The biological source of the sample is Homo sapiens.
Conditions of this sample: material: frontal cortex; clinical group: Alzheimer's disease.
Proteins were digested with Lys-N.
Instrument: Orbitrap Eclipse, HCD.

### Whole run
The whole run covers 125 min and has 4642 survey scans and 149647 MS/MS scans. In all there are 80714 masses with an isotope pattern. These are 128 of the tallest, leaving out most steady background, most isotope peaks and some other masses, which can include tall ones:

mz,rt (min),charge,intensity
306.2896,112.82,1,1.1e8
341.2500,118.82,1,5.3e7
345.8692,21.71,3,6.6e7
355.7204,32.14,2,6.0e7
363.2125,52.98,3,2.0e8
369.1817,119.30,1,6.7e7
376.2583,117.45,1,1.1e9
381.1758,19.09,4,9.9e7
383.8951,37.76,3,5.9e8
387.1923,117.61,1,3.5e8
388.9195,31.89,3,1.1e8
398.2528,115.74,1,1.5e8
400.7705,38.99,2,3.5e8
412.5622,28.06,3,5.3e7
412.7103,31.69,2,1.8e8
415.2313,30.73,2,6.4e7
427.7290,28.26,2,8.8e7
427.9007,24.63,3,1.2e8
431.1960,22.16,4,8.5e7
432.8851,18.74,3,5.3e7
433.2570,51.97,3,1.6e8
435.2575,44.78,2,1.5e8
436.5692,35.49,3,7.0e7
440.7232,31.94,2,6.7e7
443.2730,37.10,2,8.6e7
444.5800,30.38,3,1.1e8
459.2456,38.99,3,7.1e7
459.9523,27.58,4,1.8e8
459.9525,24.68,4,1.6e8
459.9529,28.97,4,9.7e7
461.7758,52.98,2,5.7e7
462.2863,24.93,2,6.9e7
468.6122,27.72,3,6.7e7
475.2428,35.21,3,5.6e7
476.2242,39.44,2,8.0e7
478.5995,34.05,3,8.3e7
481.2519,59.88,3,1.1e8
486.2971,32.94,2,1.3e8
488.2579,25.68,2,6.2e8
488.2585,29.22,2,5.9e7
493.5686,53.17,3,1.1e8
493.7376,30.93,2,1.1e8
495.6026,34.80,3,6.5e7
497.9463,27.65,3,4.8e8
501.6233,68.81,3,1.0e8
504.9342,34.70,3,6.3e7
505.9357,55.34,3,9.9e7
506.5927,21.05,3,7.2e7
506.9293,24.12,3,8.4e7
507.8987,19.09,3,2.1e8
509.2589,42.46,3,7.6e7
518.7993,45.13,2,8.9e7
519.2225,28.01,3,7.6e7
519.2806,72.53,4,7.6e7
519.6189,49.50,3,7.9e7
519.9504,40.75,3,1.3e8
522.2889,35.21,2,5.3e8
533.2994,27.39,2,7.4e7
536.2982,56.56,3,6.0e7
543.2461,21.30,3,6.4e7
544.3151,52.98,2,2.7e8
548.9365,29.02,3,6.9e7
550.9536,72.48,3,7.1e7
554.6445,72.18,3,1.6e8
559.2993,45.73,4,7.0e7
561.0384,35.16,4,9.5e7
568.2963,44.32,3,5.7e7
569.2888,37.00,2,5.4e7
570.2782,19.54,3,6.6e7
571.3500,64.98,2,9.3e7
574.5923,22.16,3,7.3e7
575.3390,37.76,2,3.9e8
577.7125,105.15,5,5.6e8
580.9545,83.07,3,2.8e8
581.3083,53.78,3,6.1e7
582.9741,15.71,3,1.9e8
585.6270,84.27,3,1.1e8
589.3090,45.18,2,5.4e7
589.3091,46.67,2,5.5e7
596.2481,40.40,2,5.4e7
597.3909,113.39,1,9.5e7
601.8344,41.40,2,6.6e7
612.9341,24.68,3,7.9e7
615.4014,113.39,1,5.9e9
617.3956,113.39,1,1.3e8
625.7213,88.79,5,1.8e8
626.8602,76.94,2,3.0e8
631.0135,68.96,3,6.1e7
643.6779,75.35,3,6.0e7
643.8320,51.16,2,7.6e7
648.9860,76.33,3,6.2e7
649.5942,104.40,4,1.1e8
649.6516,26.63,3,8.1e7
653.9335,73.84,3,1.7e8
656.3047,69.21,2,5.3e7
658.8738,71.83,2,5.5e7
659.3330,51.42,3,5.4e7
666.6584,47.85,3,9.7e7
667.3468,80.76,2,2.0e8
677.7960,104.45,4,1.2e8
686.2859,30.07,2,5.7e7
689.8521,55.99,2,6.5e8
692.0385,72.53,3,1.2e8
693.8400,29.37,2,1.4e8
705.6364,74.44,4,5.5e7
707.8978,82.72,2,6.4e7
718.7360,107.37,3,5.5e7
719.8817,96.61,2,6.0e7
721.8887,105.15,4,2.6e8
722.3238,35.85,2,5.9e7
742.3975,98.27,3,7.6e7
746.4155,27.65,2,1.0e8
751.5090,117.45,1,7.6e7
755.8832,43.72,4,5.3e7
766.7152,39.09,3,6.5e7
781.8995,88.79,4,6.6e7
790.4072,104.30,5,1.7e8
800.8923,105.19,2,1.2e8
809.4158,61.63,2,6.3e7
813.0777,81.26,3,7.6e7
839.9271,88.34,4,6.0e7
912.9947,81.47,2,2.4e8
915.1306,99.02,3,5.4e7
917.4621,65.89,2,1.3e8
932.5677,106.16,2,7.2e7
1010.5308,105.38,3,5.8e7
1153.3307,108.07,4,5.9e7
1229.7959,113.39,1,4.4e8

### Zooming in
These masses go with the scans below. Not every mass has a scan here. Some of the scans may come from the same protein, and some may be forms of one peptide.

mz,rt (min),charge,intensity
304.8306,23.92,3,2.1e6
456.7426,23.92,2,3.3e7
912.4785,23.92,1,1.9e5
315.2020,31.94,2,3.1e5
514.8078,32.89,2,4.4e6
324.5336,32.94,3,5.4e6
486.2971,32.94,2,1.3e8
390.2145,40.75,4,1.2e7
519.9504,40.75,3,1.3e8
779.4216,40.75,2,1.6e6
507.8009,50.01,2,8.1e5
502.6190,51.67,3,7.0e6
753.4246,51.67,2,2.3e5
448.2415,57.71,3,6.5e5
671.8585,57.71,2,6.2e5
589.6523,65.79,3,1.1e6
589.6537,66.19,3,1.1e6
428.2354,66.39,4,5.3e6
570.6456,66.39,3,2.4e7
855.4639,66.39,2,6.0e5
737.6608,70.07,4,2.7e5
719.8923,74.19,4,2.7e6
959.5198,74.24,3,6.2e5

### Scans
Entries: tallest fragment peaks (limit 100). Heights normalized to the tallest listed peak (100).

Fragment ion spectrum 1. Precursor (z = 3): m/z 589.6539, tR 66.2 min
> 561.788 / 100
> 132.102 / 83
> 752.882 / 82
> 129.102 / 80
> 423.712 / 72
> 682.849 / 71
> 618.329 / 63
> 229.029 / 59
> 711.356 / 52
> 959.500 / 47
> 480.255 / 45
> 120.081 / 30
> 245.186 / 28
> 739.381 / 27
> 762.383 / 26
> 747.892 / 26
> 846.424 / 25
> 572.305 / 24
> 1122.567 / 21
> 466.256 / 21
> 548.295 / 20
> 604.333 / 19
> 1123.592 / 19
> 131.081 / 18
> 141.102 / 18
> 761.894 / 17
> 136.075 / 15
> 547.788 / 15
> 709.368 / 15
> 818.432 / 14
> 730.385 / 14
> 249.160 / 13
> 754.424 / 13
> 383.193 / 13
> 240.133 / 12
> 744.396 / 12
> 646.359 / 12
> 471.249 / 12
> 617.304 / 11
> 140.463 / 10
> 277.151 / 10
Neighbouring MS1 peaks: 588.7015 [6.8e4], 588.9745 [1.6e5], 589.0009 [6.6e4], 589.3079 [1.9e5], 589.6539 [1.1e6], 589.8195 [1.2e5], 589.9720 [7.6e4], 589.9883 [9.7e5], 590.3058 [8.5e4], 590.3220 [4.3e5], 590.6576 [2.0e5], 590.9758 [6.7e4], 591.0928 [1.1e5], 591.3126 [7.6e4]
Candidates:
1) KALSD[+57.0215]HHIYLEGTLL | 0.30
2) [+57.0215]-KALSDHHIYLEGTLL | 0.20
3) KALSDH[+57.0215]HIYLEGTLL | 0.15
4) another sequence or form | 0.35
These differ only in where the modification sits.
From: Fructose-bisphosphate aldolase A (ALDOA, P04075), if the peptide is right
Ion assignments (best match):
| m/z | ion |
|---|---|
| 132.10 | y1 |
| 136.08 | imm(Y) |
| 245.19 | y2 |
| 423.71 | b7²⁺ |
| 471.25 | b8-H2O²⁺ |
| 480.26 | b8²⁺ |
| 561.79 | b9²⁺ |
| 572.31 | b5 |
| 618.33 | b10²⁺ |
| 682.85 | b11²⁺ |
| 709.37 | b6 |
| 711.36 | b12²⁺ |
| 752.88 | b13-H2O²⁺ |
| 761.89 | b13²⁺ |
| 818.43 | b14²⁺ |
| 846.42 | b7 |
| 959.50 | b8 |
| 1122.57 | b9 |

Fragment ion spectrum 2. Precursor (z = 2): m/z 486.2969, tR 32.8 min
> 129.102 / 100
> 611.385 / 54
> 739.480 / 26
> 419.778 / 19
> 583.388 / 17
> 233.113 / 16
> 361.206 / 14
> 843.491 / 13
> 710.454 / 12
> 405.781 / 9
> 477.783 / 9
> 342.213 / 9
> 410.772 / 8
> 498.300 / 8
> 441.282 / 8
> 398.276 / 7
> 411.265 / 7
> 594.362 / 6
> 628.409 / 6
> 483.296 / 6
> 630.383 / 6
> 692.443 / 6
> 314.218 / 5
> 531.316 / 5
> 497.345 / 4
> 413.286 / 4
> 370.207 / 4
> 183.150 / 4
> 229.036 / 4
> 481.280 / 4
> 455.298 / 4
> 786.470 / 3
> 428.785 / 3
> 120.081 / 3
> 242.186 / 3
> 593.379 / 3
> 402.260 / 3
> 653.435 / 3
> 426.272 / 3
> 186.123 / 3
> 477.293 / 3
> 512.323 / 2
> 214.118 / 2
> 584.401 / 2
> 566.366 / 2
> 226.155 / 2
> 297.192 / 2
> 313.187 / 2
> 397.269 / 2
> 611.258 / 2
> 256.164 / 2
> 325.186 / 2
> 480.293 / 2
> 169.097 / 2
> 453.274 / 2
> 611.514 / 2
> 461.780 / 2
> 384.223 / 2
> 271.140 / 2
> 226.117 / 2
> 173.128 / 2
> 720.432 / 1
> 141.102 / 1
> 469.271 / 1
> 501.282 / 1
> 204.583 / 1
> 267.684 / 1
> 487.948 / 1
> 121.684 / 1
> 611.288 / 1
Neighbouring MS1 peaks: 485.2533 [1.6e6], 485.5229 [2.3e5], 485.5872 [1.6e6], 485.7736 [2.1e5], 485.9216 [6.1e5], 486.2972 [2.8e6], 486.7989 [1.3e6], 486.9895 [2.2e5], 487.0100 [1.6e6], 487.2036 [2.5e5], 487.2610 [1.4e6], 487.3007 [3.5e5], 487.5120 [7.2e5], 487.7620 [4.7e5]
Candidates:
1) KGGVVGIKVD | 0.99
From: Fructose-bisphosphate aldolase A (ALDOA, P04075)
Ion assignments:
| m/z | ion |
|---|---|
| 169.10 | b2-NH3 |
| 186.12 | b2 |
| 214.12 | int GGV |
| 226.12 | b3-NH3 |
| 233.11 | y2 |
| 242.19 | int IK |
| 256.16 | int GVV |
| 297.19 | b7-H2O²⁺ |
| 313.19 | int GGVV |
| 314.22 | a4 |
| 325.19 | b4-NH3 |
| 342.21 | b4 |
| 361.21 | y3 |
| 398.28 | int VGIK |
| 410.77 | b9-H2O²⁺ |
| 411.27 | b9-NH3²⁺ |
| 413.29 | a5 |
| 419.78 | b9²⁺ |
| 441.28 | b5 |
| 477.29 | precursor-H2O²⁺ |
| 477.78 | precursor-NH3²⁺ |
| 480.29 | b6-H2O |
| 481.28 | b6-NH3 |
| 498.30 | b6 |
| 531.32 | y5 |
| 583.39 | a7 |
| 593.38 | b7-H2O |
| 594.36 | b7-NH3 |
| 611.39 | b7 |
| 630.38 | y6 |
| 739.48 | b8 |
| 786.47 | y8 |
| 843.49 | y9 |

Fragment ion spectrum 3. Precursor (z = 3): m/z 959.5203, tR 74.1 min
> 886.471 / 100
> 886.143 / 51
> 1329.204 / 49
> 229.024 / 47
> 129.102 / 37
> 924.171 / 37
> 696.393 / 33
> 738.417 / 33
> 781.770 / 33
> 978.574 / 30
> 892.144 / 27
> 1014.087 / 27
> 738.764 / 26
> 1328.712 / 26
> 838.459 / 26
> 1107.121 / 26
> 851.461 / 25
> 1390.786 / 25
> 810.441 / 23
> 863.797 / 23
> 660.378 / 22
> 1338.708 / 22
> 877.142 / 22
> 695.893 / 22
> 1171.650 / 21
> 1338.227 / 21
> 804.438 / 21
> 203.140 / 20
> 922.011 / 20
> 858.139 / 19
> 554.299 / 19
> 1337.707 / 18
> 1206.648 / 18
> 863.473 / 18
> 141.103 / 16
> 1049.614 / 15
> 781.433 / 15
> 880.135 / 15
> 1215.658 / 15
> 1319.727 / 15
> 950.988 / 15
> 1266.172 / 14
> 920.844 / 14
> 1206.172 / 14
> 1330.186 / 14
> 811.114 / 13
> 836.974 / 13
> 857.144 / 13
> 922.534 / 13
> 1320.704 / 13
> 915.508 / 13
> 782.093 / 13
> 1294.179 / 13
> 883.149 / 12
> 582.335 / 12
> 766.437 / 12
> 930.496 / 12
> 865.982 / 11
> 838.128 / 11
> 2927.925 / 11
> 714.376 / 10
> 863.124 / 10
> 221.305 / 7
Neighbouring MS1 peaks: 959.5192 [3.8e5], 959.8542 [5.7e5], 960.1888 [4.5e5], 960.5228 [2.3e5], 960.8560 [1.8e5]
Candidates:
1) KELSDIAH[+57.0215]RIVAPGKGILAADESTGSIA | 0.25
2) KELSD[+57.0215]IAHRIVAPGKGILAADESTGSIA | 0.10
3) KE[+57.0215]LSDIAHRIVAPGKGILAADESTGSIA | 0.05
4) another sequence or form | 0.60
These differ only in where the modification sits.
From: Fructose-bisphosphate aldolase A (ALDOA, P04075), if the peptide is right
Ion assignments (best match):
| m/z | ion |
|---|---|
| 203.14 | y2 |
| 554.30 | b9²⁺ |
| 660.38 | b11²⁺ |
| 695.89 | b12²⁺ |
| 696.39 | b12²⁺ iso1 |
| 836.97 | b15²⁺ |
| 978.57 | b18²⁺ |
| 1014.09 | b19²⁺ |
| 1049.61 | b20²⁺ |
| 1107.12 | b21²⁺ |
| 1171.65 | b22²⁺ |
| 1206.17 | b23-H2O²⁺ |
| 1206.65 | b23-NH3²⁺ |
| 1294.18 | b25²⁺ |
| 1319.73 | b11 |
| 1328.71 | b26-H2O²⁺ |
| 1329.20 | b26-NH3²⁺ |
| 1337.71 | b26²⁺ |
| 1390.79 | b12 |

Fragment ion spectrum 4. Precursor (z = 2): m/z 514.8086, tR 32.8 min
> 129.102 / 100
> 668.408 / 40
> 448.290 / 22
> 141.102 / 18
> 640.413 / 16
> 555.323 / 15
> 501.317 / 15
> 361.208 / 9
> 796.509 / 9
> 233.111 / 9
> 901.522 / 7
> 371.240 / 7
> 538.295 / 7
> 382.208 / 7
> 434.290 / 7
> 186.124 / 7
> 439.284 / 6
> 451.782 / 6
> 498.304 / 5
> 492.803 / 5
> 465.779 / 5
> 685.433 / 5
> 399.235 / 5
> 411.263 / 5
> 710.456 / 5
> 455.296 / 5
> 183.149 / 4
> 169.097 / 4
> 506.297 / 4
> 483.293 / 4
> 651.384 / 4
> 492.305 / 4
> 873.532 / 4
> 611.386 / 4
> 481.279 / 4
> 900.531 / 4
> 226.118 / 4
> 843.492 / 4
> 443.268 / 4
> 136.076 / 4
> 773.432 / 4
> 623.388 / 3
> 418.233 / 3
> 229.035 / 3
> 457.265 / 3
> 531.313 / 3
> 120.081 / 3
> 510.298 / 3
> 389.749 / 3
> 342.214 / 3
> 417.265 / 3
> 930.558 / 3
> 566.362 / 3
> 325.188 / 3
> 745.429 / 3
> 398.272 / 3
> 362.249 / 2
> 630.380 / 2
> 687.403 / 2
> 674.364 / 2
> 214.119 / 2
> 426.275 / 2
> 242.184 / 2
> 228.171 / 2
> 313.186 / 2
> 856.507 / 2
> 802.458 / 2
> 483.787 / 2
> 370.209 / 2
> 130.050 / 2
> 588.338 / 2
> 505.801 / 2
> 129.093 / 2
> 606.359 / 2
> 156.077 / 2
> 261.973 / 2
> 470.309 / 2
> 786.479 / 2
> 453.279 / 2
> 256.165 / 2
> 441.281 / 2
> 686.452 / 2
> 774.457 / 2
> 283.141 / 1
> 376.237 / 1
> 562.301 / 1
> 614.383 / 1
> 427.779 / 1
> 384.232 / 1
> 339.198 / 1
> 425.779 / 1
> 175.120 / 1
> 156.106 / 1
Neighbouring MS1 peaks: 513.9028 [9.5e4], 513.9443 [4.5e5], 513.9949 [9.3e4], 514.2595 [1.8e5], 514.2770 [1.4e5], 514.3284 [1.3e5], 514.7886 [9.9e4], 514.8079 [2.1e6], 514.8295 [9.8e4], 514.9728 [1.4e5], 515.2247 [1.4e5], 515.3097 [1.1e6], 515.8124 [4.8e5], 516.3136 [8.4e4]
Relative to scan 2, this peptide measures about 57.02 Da heavier. Shared peaks include that scan's y2, y3, y5, y6, y8 and y9. Shifted by that mass: that scan's b4 to 399.24, b5 to 498.30, b6 to 555.32, b7 to 668.41, b8 to 796.51.
Candidates:
1) [+57.0215]-KGGVVGIKVD | 0.60
2) K[+57.0215]GGVVGIKVD | 0.10
3) another sequence or form | 0.30
These differ only in where the modification sits.
From: Fructose-bisphosphate aldolase A (ALDOA, P04075), if the peptide is right
Ion assignments (best match):
| m/z | ion |
|---|---|
| 186.12 | b1 |
| 214.12 | int GGV |
| 226.12 | b2-NH3 |
| 233.11 | y2 |
| 256.17 | int GVV |
| 283.14 | b3-NH3 |
| 313.19 | int GGVV |
| 361.21 | y3 |
| 371.24 | a4 |
| 382.21 | b4-NH3 |
| 389.75 | b8-H2O²⁺ |
| 399.24 | b4 |
| 439.28 | b9-H2O²⁺ |
| 448.29 | b9²⁺ |
| 457.27 | y4-NH3 |
| 470.31 | a5 |
| 481.28 | b5-NH3 |
| 498.30 | b5 |
| 505.80 | precursor-H2O²⁺ |
| 506.30 | precursor-NH3²⁺ |
| 531.31 | y5 |
| 538.30 | b6-NH3 |
| 555.32 | b6 |
| 630.38 | y6 |
| 640.41 | a7 |
| 651.38 | b7-NH3 |
| 668.41 | b7 |
| 786.48 | y8 |
| 796.51 | b8 |
| 843.49 | y9 |

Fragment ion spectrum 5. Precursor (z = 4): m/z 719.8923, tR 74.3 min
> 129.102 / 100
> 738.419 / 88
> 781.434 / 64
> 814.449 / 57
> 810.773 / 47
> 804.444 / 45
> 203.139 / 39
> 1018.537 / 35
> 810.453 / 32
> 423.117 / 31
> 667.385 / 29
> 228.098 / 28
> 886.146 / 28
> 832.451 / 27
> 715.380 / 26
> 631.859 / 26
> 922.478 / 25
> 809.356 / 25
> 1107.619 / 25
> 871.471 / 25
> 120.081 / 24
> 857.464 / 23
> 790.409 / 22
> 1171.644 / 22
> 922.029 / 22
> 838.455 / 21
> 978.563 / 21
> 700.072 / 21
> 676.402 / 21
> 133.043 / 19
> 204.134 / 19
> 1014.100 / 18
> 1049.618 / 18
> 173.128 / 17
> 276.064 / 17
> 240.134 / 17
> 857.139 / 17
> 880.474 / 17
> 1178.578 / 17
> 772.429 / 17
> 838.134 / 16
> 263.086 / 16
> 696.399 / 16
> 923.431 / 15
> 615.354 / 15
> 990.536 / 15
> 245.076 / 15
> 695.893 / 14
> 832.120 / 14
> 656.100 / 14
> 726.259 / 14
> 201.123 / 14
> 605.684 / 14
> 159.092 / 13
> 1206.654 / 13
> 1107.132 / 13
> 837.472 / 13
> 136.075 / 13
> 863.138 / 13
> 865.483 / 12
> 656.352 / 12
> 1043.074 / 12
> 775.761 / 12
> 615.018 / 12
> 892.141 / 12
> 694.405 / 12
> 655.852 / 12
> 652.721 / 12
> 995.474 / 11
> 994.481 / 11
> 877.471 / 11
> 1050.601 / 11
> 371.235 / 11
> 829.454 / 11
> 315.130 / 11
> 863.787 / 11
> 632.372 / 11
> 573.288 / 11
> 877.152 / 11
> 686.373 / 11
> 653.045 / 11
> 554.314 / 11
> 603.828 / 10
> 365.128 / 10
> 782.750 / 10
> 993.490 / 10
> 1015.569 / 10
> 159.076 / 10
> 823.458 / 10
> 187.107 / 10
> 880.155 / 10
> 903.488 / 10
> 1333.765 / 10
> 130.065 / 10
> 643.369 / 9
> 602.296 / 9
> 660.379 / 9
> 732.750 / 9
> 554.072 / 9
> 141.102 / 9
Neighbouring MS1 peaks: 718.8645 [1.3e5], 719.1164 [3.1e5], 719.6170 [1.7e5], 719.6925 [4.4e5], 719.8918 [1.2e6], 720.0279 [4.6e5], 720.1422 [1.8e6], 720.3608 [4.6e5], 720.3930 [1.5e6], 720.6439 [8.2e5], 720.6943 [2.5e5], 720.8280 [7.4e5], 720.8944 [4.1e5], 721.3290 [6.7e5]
Candidates:
1) KELSDIAHRIVAPGK[+57.0215]GILAADESTGSIA | 0.50
2) KELSDIAH[+57.0215]RIVAPGKGILAADESTGSIA | 0.20
3) another sequence or form | 0.30
These differ only in where the modification sits.
From: Fructose-bisphosphate aldolase A (ALDOA, P04075), if the peptide is right
Ion assignments (best match):
| m/z | ion |
|---|---|
| 203.14 | y2 |
| 240.13 | b2-H2O |
| 371.24 | b3 |
| 573.29 | b5 |
| 615.02 | b17³⁺ |
| 615.35 | b17³⁺ iso1 |
| 631.86 | b11²⁺ |
| 652.72 | b18³⁺ |
| 667.39 | b12²⁺ |
| 676.40 | b19³⁺ |
| 686.37 | b6 |
| 700.07 | b20³⁺ |
| 715.38 | precursor-H2O⁴⁺ |
| 738.42 | b21³⁺ |
| 781.43 | b22³⁺ |
| 810.45 | b23³⁺ |
| 857.46 | y18²⁺ |
| 863.14 | b25³⁺ |
| 865.48 | b16²⁺ |
| 892.14 | b26³⁺ |
| 922.03 | b17²⁺ |
| 978.56 | b18²⁺ |
| 1014.10 | b19²⁺ |
| 1049.62 | b20²⁺ |
| 1107.13 | b21²⁺ |
| 1171.64 | b22²⁺ |
| 1206.65 | b23-NH3²⁺ |
| 1333.77 | b12 |

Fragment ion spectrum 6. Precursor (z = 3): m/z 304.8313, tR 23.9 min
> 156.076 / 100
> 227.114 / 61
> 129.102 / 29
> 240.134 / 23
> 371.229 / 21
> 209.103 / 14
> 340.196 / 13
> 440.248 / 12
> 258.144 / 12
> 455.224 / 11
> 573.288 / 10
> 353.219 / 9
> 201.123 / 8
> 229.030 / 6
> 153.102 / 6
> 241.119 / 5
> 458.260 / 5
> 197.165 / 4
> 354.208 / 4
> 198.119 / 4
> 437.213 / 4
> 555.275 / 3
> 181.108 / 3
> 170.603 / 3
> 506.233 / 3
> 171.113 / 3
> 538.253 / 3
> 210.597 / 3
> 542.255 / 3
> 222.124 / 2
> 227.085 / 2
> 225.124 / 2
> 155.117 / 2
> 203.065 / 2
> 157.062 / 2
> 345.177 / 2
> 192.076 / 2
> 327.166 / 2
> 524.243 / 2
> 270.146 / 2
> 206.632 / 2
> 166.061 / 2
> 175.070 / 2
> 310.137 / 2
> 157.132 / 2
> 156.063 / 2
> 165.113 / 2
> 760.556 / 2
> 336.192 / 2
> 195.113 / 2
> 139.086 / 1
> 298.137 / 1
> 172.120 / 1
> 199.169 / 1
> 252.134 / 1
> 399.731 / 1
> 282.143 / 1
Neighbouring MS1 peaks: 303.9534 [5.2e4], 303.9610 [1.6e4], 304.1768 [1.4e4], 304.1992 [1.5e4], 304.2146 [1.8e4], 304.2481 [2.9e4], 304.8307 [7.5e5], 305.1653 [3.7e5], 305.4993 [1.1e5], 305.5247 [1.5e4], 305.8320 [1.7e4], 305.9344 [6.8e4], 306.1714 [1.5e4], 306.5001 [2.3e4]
Candidates:
1) KELSDIAH | 0.99
From: Fructose-bisphosphate aldolase A (ALDOA, P04075)
Ion assignments:
| m/z | ion |
|---|---|
| 156.08 | y1 |
| 170.60 | y3²⁺ |
| 175.07 | int SD-CO |
| 201.12 | int LS |
| 203.07 | int SD |
| 209.10 | y2-H2O |
| 227.11 | y2 |
| 240.13 | b2-H2O |
| 241.12 | b2-NH3 |
| 258.14 | b2 |
| 340.20 | y3 |
| 353.22 | b3-H2O |
| 371.23 | b3 |
| 437.21 | y4-H2O |
| 440.25 | b4-H2O |
| 455.22 | y4 |
| 458.26 | b4 |
| 524.24 | y5-H2O |
| 542.26 | y5 |
| 555.28 | b5-H2O |
| 573.29 | b5 |

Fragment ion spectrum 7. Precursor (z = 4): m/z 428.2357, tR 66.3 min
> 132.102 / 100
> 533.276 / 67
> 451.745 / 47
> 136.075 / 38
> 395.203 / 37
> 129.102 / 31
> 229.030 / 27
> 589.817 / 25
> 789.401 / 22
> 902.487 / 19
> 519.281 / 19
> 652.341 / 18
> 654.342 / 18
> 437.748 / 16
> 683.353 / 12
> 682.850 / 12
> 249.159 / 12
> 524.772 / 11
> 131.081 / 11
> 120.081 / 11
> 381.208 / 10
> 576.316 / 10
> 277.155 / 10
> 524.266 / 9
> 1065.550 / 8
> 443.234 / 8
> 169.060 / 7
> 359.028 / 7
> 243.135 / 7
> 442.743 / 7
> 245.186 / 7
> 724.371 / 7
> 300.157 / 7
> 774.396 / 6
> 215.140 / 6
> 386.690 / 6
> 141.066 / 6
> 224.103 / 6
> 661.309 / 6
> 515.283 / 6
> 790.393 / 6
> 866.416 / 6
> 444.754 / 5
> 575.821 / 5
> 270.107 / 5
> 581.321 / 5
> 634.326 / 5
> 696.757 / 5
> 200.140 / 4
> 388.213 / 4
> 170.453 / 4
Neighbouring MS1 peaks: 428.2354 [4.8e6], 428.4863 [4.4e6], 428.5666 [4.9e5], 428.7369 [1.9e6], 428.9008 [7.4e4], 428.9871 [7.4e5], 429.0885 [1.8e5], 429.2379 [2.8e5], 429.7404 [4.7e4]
Candidates:
1) KALSDHHIYLEGTLL | 0.99
From: Fructose-bisphosphate aldolase A (ALDOA, P04075)
Ion assignments:
| m/z | ion |
|---|---|
| 132.10 | y1 |
| 136.08 | imm(Y) |
| 200.14 | b2 |
| 215.14 | int TL |
| 243.14 | int LE |
| 245.19 | y2 |
| 249.16 | int IY-CO |
| 277.16 | int IY |
| 300.16 | int LEG |
| 386.69 | b7-NH3²⁺ |
| 395.20 | b7²⁺ |
| 442.74 | b8-H2O²⁺ |
| 443.23 | b8-NH3²⁺ |
| 451.75 | b8²⁺ |
| 515.28 | b5 |
| 519.28 | int IYLE |
| 524.27 | b9-H2O²⁺ |
| 533.28 | b9²⁺ |
| 589.82 | b10²⁺ |
| 634.33 | b6-H2O |
| 652.34 | b6 |
| 654.34 | b11²⁺ |
| 682.85 | b12²⁺ |
| 683.35 | b12²⁺ iso1 |
| 724.37 | b13-H2O²⁺ |
| 789.40 | b7 |
| 902.49 | b8 |
| 1065.55 | b9 |

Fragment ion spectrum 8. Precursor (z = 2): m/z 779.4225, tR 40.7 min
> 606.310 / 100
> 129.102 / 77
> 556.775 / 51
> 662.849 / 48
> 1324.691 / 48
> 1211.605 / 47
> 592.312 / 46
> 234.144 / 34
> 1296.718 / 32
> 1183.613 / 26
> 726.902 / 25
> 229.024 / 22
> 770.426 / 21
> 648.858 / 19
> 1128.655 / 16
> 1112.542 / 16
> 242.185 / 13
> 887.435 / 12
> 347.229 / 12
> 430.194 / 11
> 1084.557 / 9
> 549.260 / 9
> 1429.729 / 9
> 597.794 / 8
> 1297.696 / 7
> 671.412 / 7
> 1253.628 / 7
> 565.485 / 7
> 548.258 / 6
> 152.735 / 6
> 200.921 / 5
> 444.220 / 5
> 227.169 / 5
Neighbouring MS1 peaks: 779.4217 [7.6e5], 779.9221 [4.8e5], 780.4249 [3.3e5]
Candidates:
1) KADDGRPFPQVIKS | 0.99
From: Fructose-bisphosphate aldolase A (ALDOA, P04075)
Ion assignments:
| m/z | ion |
|---|---|
| 234.14 | y2 |
| 242.19 | int IK |
| 347.23 | y3 |
| 430.19 | b4 |
| 444.22 | b8²⁺ |
| 548.26 | b10-NH3²⁺ |
| 556.78 | b10²⁺ |
| 597.79 | b11-NH3²⁺ |
| 606.31 | b11²⁺ |
| 662.85 | b12²⁺ |
| 671.41 | y6 |
| 726.90 | b13²⁺ |
| 770.43 | precursor-H2O²⁺ |
| 887.44 | b8 |
| 1112.54 | b10 |
| 1128.66 | y10 |
| 1183.61 | a11 |
| 1211.61 | b11 |
| 1324.69 | b12 |
| 1429.73 | y13 |

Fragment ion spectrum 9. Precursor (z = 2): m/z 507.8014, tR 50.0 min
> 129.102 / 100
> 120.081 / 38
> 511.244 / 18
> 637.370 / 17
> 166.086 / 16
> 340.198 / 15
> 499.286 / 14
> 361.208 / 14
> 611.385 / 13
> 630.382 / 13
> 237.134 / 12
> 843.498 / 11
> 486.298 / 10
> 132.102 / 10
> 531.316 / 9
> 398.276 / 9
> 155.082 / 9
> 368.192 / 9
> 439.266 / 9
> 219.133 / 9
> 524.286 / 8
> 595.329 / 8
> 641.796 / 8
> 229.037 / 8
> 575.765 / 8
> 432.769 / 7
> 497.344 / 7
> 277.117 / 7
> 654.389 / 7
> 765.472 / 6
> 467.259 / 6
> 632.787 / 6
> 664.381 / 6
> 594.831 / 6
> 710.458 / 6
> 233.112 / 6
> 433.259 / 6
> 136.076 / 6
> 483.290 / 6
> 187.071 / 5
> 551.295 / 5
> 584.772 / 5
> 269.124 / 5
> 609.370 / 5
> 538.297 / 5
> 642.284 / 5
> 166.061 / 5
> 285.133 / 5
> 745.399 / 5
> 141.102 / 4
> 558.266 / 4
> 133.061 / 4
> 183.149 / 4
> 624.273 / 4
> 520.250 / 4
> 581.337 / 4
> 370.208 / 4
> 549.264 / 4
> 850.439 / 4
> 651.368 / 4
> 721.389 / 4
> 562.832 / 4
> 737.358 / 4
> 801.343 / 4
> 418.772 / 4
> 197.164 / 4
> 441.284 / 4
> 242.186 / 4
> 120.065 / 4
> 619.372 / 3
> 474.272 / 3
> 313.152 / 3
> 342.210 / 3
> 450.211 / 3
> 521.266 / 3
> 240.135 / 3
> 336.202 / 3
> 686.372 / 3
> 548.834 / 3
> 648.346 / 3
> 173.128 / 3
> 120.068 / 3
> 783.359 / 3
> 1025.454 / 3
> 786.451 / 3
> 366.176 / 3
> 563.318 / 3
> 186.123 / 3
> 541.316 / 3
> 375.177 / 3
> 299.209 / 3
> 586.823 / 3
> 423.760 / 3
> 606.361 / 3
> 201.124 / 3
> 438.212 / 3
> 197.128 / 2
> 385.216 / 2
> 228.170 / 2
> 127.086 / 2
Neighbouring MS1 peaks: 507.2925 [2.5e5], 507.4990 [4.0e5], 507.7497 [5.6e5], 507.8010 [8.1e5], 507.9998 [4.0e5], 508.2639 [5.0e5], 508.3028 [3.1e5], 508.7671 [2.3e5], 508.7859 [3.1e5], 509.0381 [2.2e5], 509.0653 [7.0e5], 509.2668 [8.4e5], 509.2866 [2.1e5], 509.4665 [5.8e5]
Compared with scan 2, the neutral mass is about 43.01 Da heavier. Shared peaks include that scan's y2, y3, y5, y6 and y9. Shifted by that mass, divided by the ion's charge: scan 2's b4 to 385.22, b6 to 541.32, b7 to 654.39, b9²⁺ to 441.28.
Candidates:
1) [+43.0058]-KGGVVGIKVD | 0.75
2) another sequence or form | 0.25
From: Fructose-bisphosphate aldolase A (ALDOA, P04075), if the peptide is right
Ion assignments:
| m/z | ion |
|---|---|
| 233.11 | y2 |
| 269.12 | b3-NH3 |
| 299.21 | int GIK |
| 361.21 | y3 |
| 368.19 | b4-NH3 |
| 385.22 | b4 |
| 398.28 | int VGIK |
| 432.77 | b9-NH3²⁺ |
| 441.28 | b9²⁺ |
| 467.26 | b5-NH3 |
| 499.29 | precursor-NH3²⁺ |
| 524.29 | b6-NH3 |
| 531.32 | y5 |
| 541.32 | b6 |
| 630.38 | y6 |
| 637.37 | b7-NH3 |
| 654.39 | b7 |
| 765.47 | b8-NH3 |
| 843.50 | y9 |

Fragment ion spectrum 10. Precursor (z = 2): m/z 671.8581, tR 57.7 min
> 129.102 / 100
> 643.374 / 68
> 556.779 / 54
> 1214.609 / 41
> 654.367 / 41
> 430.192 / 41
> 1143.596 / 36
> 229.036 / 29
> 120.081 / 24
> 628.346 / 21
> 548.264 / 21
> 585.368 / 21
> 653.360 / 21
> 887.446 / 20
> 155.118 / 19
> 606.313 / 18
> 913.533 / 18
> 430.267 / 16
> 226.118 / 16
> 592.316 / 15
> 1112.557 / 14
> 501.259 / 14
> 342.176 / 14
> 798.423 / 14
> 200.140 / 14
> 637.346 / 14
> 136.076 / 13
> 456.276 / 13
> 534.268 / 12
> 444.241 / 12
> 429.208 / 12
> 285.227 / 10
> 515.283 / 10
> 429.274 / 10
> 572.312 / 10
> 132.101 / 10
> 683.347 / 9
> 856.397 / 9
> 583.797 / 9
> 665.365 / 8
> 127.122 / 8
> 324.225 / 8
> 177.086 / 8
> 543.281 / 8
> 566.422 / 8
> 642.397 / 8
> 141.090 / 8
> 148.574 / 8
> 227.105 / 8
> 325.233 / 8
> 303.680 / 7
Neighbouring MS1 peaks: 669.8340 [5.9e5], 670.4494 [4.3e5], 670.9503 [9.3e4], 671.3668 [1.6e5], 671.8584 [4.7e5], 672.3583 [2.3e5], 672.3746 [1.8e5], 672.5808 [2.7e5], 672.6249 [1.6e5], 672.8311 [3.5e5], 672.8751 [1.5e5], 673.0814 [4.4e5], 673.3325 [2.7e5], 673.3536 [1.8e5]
Relative to scan 8, the neutral mass is about 215.13 Da lighter. Recurring here: scan 8's b4, b8, b10, b10²⁺ and b11²⁺. Moved by the same mass: that scan's y3 to 132.10 (y1 here), y6 to 456.28 (y4 here), y10 to 913.53 (y8 here), y13 to 1214.61 (y11 here).
Candidates:
1) KADDGRPFPQVI | 0.99
From: Fructose-bisphosphate aldolase A (ALDOA, P04075)
Ion assignments:
| m/z | ion |
|---|---|
| 120.08 | imm(F) |
| 132.10 | y1 |
| 200.14 | b2 |
| 430.19 | b4 |
| 456.28 | y4 |
| 548.26 | b10-NH3²⁺ |
| 556.78 | b10²⁺ |
| 606.31 | b11²⁺ |
| 887.45 | b8 |
| 913.53 | y8 |
| 1112.56 | b10 |
| 1143.60 | y10 |
| 1214.61 | y11 |

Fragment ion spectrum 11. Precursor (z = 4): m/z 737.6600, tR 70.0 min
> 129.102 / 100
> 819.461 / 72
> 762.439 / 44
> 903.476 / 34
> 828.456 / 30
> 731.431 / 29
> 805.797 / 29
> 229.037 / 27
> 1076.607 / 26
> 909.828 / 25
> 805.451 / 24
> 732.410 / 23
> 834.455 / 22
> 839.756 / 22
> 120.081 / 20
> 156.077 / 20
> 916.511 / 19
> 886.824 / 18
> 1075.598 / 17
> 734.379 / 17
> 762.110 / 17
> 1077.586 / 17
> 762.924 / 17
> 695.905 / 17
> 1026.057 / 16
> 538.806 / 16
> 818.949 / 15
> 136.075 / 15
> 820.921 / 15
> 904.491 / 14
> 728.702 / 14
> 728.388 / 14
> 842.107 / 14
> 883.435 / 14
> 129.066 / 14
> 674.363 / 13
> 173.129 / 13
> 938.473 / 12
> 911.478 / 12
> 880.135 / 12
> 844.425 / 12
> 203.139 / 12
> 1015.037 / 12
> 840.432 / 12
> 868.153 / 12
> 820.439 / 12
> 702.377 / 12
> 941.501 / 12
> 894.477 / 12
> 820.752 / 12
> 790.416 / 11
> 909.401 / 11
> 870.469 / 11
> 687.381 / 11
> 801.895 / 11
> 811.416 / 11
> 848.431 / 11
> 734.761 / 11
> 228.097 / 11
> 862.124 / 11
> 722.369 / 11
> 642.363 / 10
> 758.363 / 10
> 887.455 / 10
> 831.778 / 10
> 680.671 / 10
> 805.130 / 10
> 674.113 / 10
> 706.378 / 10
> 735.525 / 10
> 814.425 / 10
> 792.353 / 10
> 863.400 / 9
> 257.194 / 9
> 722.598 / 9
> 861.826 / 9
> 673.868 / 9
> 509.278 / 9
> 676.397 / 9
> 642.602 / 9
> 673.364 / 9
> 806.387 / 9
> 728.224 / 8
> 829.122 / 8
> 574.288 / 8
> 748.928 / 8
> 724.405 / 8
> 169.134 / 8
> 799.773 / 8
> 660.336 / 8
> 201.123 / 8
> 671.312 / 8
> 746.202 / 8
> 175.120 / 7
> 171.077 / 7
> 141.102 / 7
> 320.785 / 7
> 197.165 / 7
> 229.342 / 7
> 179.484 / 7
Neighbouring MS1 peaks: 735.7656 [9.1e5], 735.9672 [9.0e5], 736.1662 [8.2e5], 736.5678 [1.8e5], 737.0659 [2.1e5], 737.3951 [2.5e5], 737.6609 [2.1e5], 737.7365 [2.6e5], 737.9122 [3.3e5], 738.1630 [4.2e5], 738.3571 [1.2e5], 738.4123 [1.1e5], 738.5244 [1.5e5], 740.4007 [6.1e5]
Candidates:
1) KKELSDIAHRIVAPGKGILAADESTGSIA | 0.90
From: Fructose-bisphosphate aldolase A (ALDOA, P04075)
Ion assignments:
| m/z | ion |
|---|---|
| 129.10 | b2²⁺ |
| 203.14 | y2 |
| 257.19 | b2 |
| 695.91 | b12²⁺ |
| 731.43 | b13²⁺ |
| 762.11 | b22³⁺ |
| 762.44 | b22³⁺ iso1 |
| 805.13 | b23³⁺ |
| 820.44 | y18-NH3²⁺ |
| 886.82 | b26³⁺ |

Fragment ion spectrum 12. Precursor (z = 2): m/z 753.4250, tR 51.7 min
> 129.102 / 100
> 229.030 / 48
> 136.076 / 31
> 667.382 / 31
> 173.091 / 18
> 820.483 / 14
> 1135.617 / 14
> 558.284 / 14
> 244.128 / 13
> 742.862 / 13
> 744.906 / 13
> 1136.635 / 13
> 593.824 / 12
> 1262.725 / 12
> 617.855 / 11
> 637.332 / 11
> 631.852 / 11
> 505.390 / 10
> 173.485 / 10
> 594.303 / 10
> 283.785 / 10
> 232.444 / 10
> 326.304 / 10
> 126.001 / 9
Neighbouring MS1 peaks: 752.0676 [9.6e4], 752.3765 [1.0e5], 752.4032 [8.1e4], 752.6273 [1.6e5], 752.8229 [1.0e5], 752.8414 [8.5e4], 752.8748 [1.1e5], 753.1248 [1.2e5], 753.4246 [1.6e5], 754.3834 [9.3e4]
Candidates:
1) KELSDIAHRIVAPG | 0.90
From: Fructose-bisphosphate aldolase A (ALDOA, P04075)
Ion assignments:
| m/z | ion |
|---|---|
| 173.09 | y2 |
| 244.13 | y3 |
| 667.38 | b12²⁺ |
| 744.91 | precursor-NH3²⁺ |
| 820.48 | y8 |
| 1135.62 | y11 |
| 1262.73 | b11 |

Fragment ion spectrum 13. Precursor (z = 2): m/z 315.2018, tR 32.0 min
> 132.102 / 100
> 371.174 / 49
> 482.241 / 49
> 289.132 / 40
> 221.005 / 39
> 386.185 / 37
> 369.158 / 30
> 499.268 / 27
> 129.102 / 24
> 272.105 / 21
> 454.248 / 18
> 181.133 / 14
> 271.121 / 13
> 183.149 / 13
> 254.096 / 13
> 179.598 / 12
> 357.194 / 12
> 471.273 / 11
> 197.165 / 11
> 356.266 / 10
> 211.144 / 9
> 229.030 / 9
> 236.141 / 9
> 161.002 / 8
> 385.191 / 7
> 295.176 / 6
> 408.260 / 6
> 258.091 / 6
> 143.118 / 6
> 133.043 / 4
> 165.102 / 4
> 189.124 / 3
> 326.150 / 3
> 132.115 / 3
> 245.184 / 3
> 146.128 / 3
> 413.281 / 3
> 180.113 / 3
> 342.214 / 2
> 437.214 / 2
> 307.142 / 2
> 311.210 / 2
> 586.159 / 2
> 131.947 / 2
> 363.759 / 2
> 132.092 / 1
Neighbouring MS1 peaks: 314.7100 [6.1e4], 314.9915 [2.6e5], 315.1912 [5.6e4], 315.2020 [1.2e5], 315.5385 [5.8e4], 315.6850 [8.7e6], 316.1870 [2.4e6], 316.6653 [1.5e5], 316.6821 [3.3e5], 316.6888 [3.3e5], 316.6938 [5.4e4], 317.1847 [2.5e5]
Candidates:
1) KGGVVGI | 0.35
2) another sequence or form | 0.65
From: Fructose-bisphosphate aldolase A (ALDOA, P04075) (or a close relative), if the peptide is right
Ion assignments:
| m/z | ion |
|---|---|
| 132.10 | y1 |
| 189.12 | y2 |
| 342.21 | b4 |

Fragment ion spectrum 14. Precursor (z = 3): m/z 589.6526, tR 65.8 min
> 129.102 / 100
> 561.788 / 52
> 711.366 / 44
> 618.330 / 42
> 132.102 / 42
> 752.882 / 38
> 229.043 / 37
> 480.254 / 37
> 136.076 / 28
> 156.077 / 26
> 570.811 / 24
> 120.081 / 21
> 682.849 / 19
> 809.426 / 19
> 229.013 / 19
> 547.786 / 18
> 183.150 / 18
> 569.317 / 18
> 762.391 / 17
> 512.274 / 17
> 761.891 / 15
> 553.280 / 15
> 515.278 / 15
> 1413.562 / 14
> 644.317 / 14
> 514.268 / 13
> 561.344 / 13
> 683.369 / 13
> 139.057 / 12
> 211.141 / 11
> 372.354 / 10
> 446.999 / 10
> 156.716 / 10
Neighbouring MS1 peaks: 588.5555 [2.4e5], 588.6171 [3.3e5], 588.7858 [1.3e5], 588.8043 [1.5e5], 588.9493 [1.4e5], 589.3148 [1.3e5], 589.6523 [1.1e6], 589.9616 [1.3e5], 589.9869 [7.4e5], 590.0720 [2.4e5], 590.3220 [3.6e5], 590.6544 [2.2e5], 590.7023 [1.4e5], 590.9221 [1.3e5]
Candidates:
1) KALSDHH[+57.0215]IYLEGTLL | 0.35
2) KALSDH[+57.0215]HIYLEGTLL | 0.30
3) KALSD[+57.0215]HHIYLEGTLL | 0.05
4) another sequence or form | 0.30
These differ only in where the modification sits.
From: Fructose-bisphosphate aldolase A (ALDOA, P04075), if the peptide is right
Ion assignments (best match):
| m/z | ion |
|---|---|
| 132.10 | y1 |
| 136.08 | imm(Y) |
| 480.25 | b8²⁺ |
| 515.28 | b5 |
| 553.28 | b9-NH3²⁺ |
| 561.79 | b9²⁺ |
| 618.33 | b10²⁺ |
| 682.85 | b11²⁺ |
| 711.37 | b12²⁺ |
| 752.88 | b13-H2O²⁺ |
| 761.89 | b13²⁺ |
| 762.39 | b13²⁺ iso1 |
| 809.43 | b14-H2O²⁺ |

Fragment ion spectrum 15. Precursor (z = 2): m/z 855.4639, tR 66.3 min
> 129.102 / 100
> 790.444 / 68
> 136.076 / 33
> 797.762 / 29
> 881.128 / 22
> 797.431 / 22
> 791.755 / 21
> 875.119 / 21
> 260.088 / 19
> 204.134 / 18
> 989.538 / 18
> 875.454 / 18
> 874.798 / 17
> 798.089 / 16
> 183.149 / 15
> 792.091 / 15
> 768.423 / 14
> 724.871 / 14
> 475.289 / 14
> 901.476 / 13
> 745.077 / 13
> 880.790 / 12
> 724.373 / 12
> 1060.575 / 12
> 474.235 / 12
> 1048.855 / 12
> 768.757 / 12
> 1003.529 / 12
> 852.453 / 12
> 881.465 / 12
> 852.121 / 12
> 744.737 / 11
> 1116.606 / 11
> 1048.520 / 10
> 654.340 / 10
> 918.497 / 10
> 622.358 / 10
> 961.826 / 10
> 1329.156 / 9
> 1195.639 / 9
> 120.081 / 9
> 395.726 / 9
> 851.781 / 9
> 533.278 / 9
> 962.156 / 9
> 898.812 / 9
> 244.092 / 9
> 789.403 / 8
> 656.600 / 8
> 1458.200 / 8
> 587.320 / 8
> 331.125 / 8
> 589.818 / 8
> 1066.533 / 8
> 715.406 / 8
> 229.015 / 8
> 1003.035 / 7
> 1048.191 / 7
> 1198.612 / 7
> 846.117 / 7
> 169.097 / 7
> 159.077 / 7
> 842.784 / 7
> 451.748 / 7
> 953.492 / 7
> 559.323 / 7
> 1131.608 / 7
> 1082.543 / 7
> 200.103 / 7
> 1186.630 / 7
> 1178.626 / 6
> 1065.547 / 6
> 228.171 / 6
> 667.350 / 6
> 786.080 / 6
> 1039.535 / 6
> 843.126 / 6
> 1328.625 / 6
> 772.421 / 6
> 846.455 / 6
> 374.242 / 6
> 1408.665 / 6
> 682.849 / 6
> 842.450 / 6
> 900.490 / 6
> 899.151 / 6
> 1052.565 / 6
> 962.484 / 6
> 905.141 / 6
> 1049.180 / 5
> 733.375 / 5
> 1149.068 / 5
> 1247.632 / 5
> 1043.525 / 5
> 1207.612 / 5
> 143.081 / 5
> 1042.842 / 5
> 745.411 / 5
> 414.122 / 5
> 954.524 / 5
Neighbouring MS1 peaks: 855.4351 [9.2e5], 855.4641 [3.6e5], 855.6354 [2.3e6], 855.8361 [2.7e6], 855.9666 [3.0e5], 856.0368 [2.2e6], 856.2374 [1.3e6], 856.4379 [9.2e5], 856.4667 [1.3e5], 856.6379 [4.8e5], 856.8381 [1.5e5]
Same neutral mass as scan 7, in a different charge state and at about the same time. The peaks in common include scan 7's b7, b8²⁺, b9, b9²⁺, b10²⁺, b11²⁺ and b12²⁺.
Candidates:
1) KALSDHHIYLEGTLL | 0.99
From: Fructose-bisphosphate aldolase A (ALDOA, P04075)
Ion assignments:
| m/z | ion |
|---|---|
| 136.08 | imm(Y) |
| 451.75 | b8²⁺ |
| 533.28 | b9²⁺ |
| 589.82 | b10²⁺ |
| 654.34 | b11²⁺ |
| 682.85 | b12²⁺ |
| 724.37 | b13-H2O²⁺ |
| 724.87 | b13-NH3²⁺ |
| 733.38 | b13²⁺ |
| 789.40 | b7 |
| 790.44 | y7-H2O |
| 846.46 | precursor-H2O²⁺ |
| 1048.52 | b9-NH3 |
| 1065.55 | b9 |
| 1178.63 | b10 |
| 1195.64 | y10 |

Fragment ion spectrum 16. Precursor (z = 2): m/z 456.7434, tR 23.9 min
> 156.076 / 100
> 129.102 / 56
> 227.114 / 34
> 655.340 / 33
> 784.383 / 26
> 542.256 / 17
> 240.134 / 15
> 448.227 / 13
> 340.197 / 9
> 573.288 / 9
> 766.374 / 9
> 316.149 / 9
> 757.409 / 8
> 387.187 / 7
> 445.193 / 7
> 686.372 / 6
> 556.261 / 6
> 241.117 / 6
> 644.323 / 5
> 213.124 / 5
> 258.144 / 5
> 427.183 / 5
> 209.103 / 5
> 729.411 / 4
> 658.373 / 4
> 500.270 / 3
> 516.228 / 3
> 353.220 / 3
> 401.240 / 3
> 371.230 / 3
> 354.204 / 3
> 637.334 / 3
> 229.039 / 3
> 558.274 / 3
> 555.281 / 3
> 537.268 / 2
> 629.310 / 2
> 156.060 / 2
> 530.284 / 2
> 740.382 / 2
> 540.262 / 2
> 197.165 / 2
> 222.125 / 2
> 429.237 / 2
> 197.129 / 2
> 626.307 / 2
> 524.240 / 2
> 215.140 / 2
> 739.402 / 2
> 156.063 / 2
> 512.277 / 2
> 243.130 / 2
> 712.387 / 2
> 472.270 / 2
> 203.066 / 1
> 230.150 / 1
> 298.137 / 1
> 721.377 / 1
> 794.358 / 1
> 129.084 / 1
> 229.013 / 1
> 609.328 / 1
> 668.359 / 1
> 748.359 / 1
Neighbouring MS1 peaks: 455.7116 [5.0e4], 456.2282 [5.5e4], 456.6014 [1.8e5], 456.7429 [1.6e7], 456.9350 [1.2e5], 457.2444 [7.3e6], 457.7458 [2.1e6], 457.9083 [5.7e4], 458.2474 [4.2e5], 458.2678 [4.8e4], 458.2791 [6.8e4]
The same neutral mass as scan 6, at another charge and at about the same time. Shared peaks include scan 6's b2, b3, b5, y1, y2, y3 and y5.
Candidates:
1) KELSDIAH | 0.99
From: Fructose-bisphosphate aldolase A (ALDOA, P04075)
Ion assignments:
| m/z | ion |
|---|---|
| 156.08 | y1 |
| 203.07 | int SD |
| 209.10 | y2-H2O |
| 227.11 | y2 |
| 230.15 | a2 |
| 240.13 | b2-H2O |
| 241.12 | b2-NH3 |
| 258.14 | b2 |
| 298.14 | int LSD-H2O |
| 316.15 | int LSD |
| 340.20 | y3 |
| 353.22 | b3-H2O |
| 354.20 | b3-NH3 |
| 371.23 | b3 |
| 387.19 | int SDIA |
| 429.24 | int LSDI |
| 445.19 | int ELSD |
| 448.23 | precursor-NH3²⁺ |
| 542.26 | y5 |
| 555.28 | b5-H2O |
| 556.26 | b5-NH3 |
| 573.29 | b5 |
| 637.33 | y6-H2O |
| 655.34 | y6 |
| 658.37 | a6 |
| 668.36 | b6-H2O |
| 686.37 | b6 |
| 729.41 | a7 |
| 739.40 | b7-H2O |
| 740.38 | b7-NH3 |
| 757.41 | b7 |
| 766.37 | y7-H2O |
| 784.38 | y7 |

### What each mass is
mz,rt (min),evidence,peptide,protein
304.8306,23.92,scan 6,KELSDIAH,ALDOA
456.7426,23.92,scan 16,KELSDIAH,ALDOA
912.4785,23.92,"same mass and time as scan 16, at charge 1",KELSDIAH,ALDOA
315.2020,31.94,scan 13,KGGVVGI (only a guess),"ALDOA (or a close relative), if the peptide is right"
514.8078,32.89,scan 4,[+57.0215]-KGGVVGIKVD (uncertain),"ALDOA, if the peptide is right"
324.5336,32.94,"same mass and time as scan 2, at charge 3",KGGVVGIKVD,ALDOA
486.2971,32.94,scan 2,KGGVVGIKVD,ALDOA
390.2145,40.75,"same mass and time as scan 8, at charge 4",KADDGRPFPQVIKS,ALDOA
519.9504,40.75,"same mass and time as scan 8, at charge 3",KADDGRPFPQVIKS,ALDOA
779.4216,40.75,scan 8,KADDGRPFPQVIKS,ALDOA
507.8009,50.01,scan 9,[+43.0058]-KGGVVGIKVD (uncertain),"ALDOA, if the peptide is right"
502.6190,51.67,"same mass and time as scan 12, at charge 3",KELSDIAHRIVAPG,ALDOA
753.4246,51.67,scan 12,KELSDIAHRIVAPG,ALDOA
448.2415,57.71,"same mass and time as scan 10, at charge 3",KADDGRPFPQVI,ALDOA
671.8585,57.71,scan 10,KADDGRPFPQVI,ALDOA
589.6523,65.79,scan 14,KALSDHH[+57.0215]IYLEGTLL (only a guess),"ALDOA, if the peptide is right"
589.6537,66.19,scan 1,KALSD[+57.0215]HHIYLEGTLL (only a guess),"ALDOA, if the peptide is right"
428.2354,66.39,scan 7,KALSDHHIYLEGTLL,ALDOA
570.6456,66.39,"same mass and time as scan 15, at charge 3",KALSDHHIYLEGTLL,ALDOA
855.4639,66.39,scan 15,KALSDHHIYLEGTLL,ALDOA
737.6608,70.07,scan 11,KKELSDIAHRIVAPGKGILAADESTGSIA,ALDOA
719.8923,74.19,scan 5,KELSDIAHRIVAPGK[+57.0215]GILAADESTGSIA (only a guess),"ALDOA, if the peptide is right"
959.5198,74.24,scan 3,KELSDIAH[+57.0215]RIVAPGKGILAADESTGSIA (only a guess),"ALDOA, if the peptide is right"

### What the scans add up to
- Scans 2, 6, 7, 8, 10, 11, 12, 15 and 16: 7 peptides of Fructose-bisphosphate aldolase A (ALDOA, P04075). These scans cover residues 13-41, 87-110 and 215-229 of its 364 residues. Scans 1, 3, 4, 5, 9, 13 and 14 may belong here too.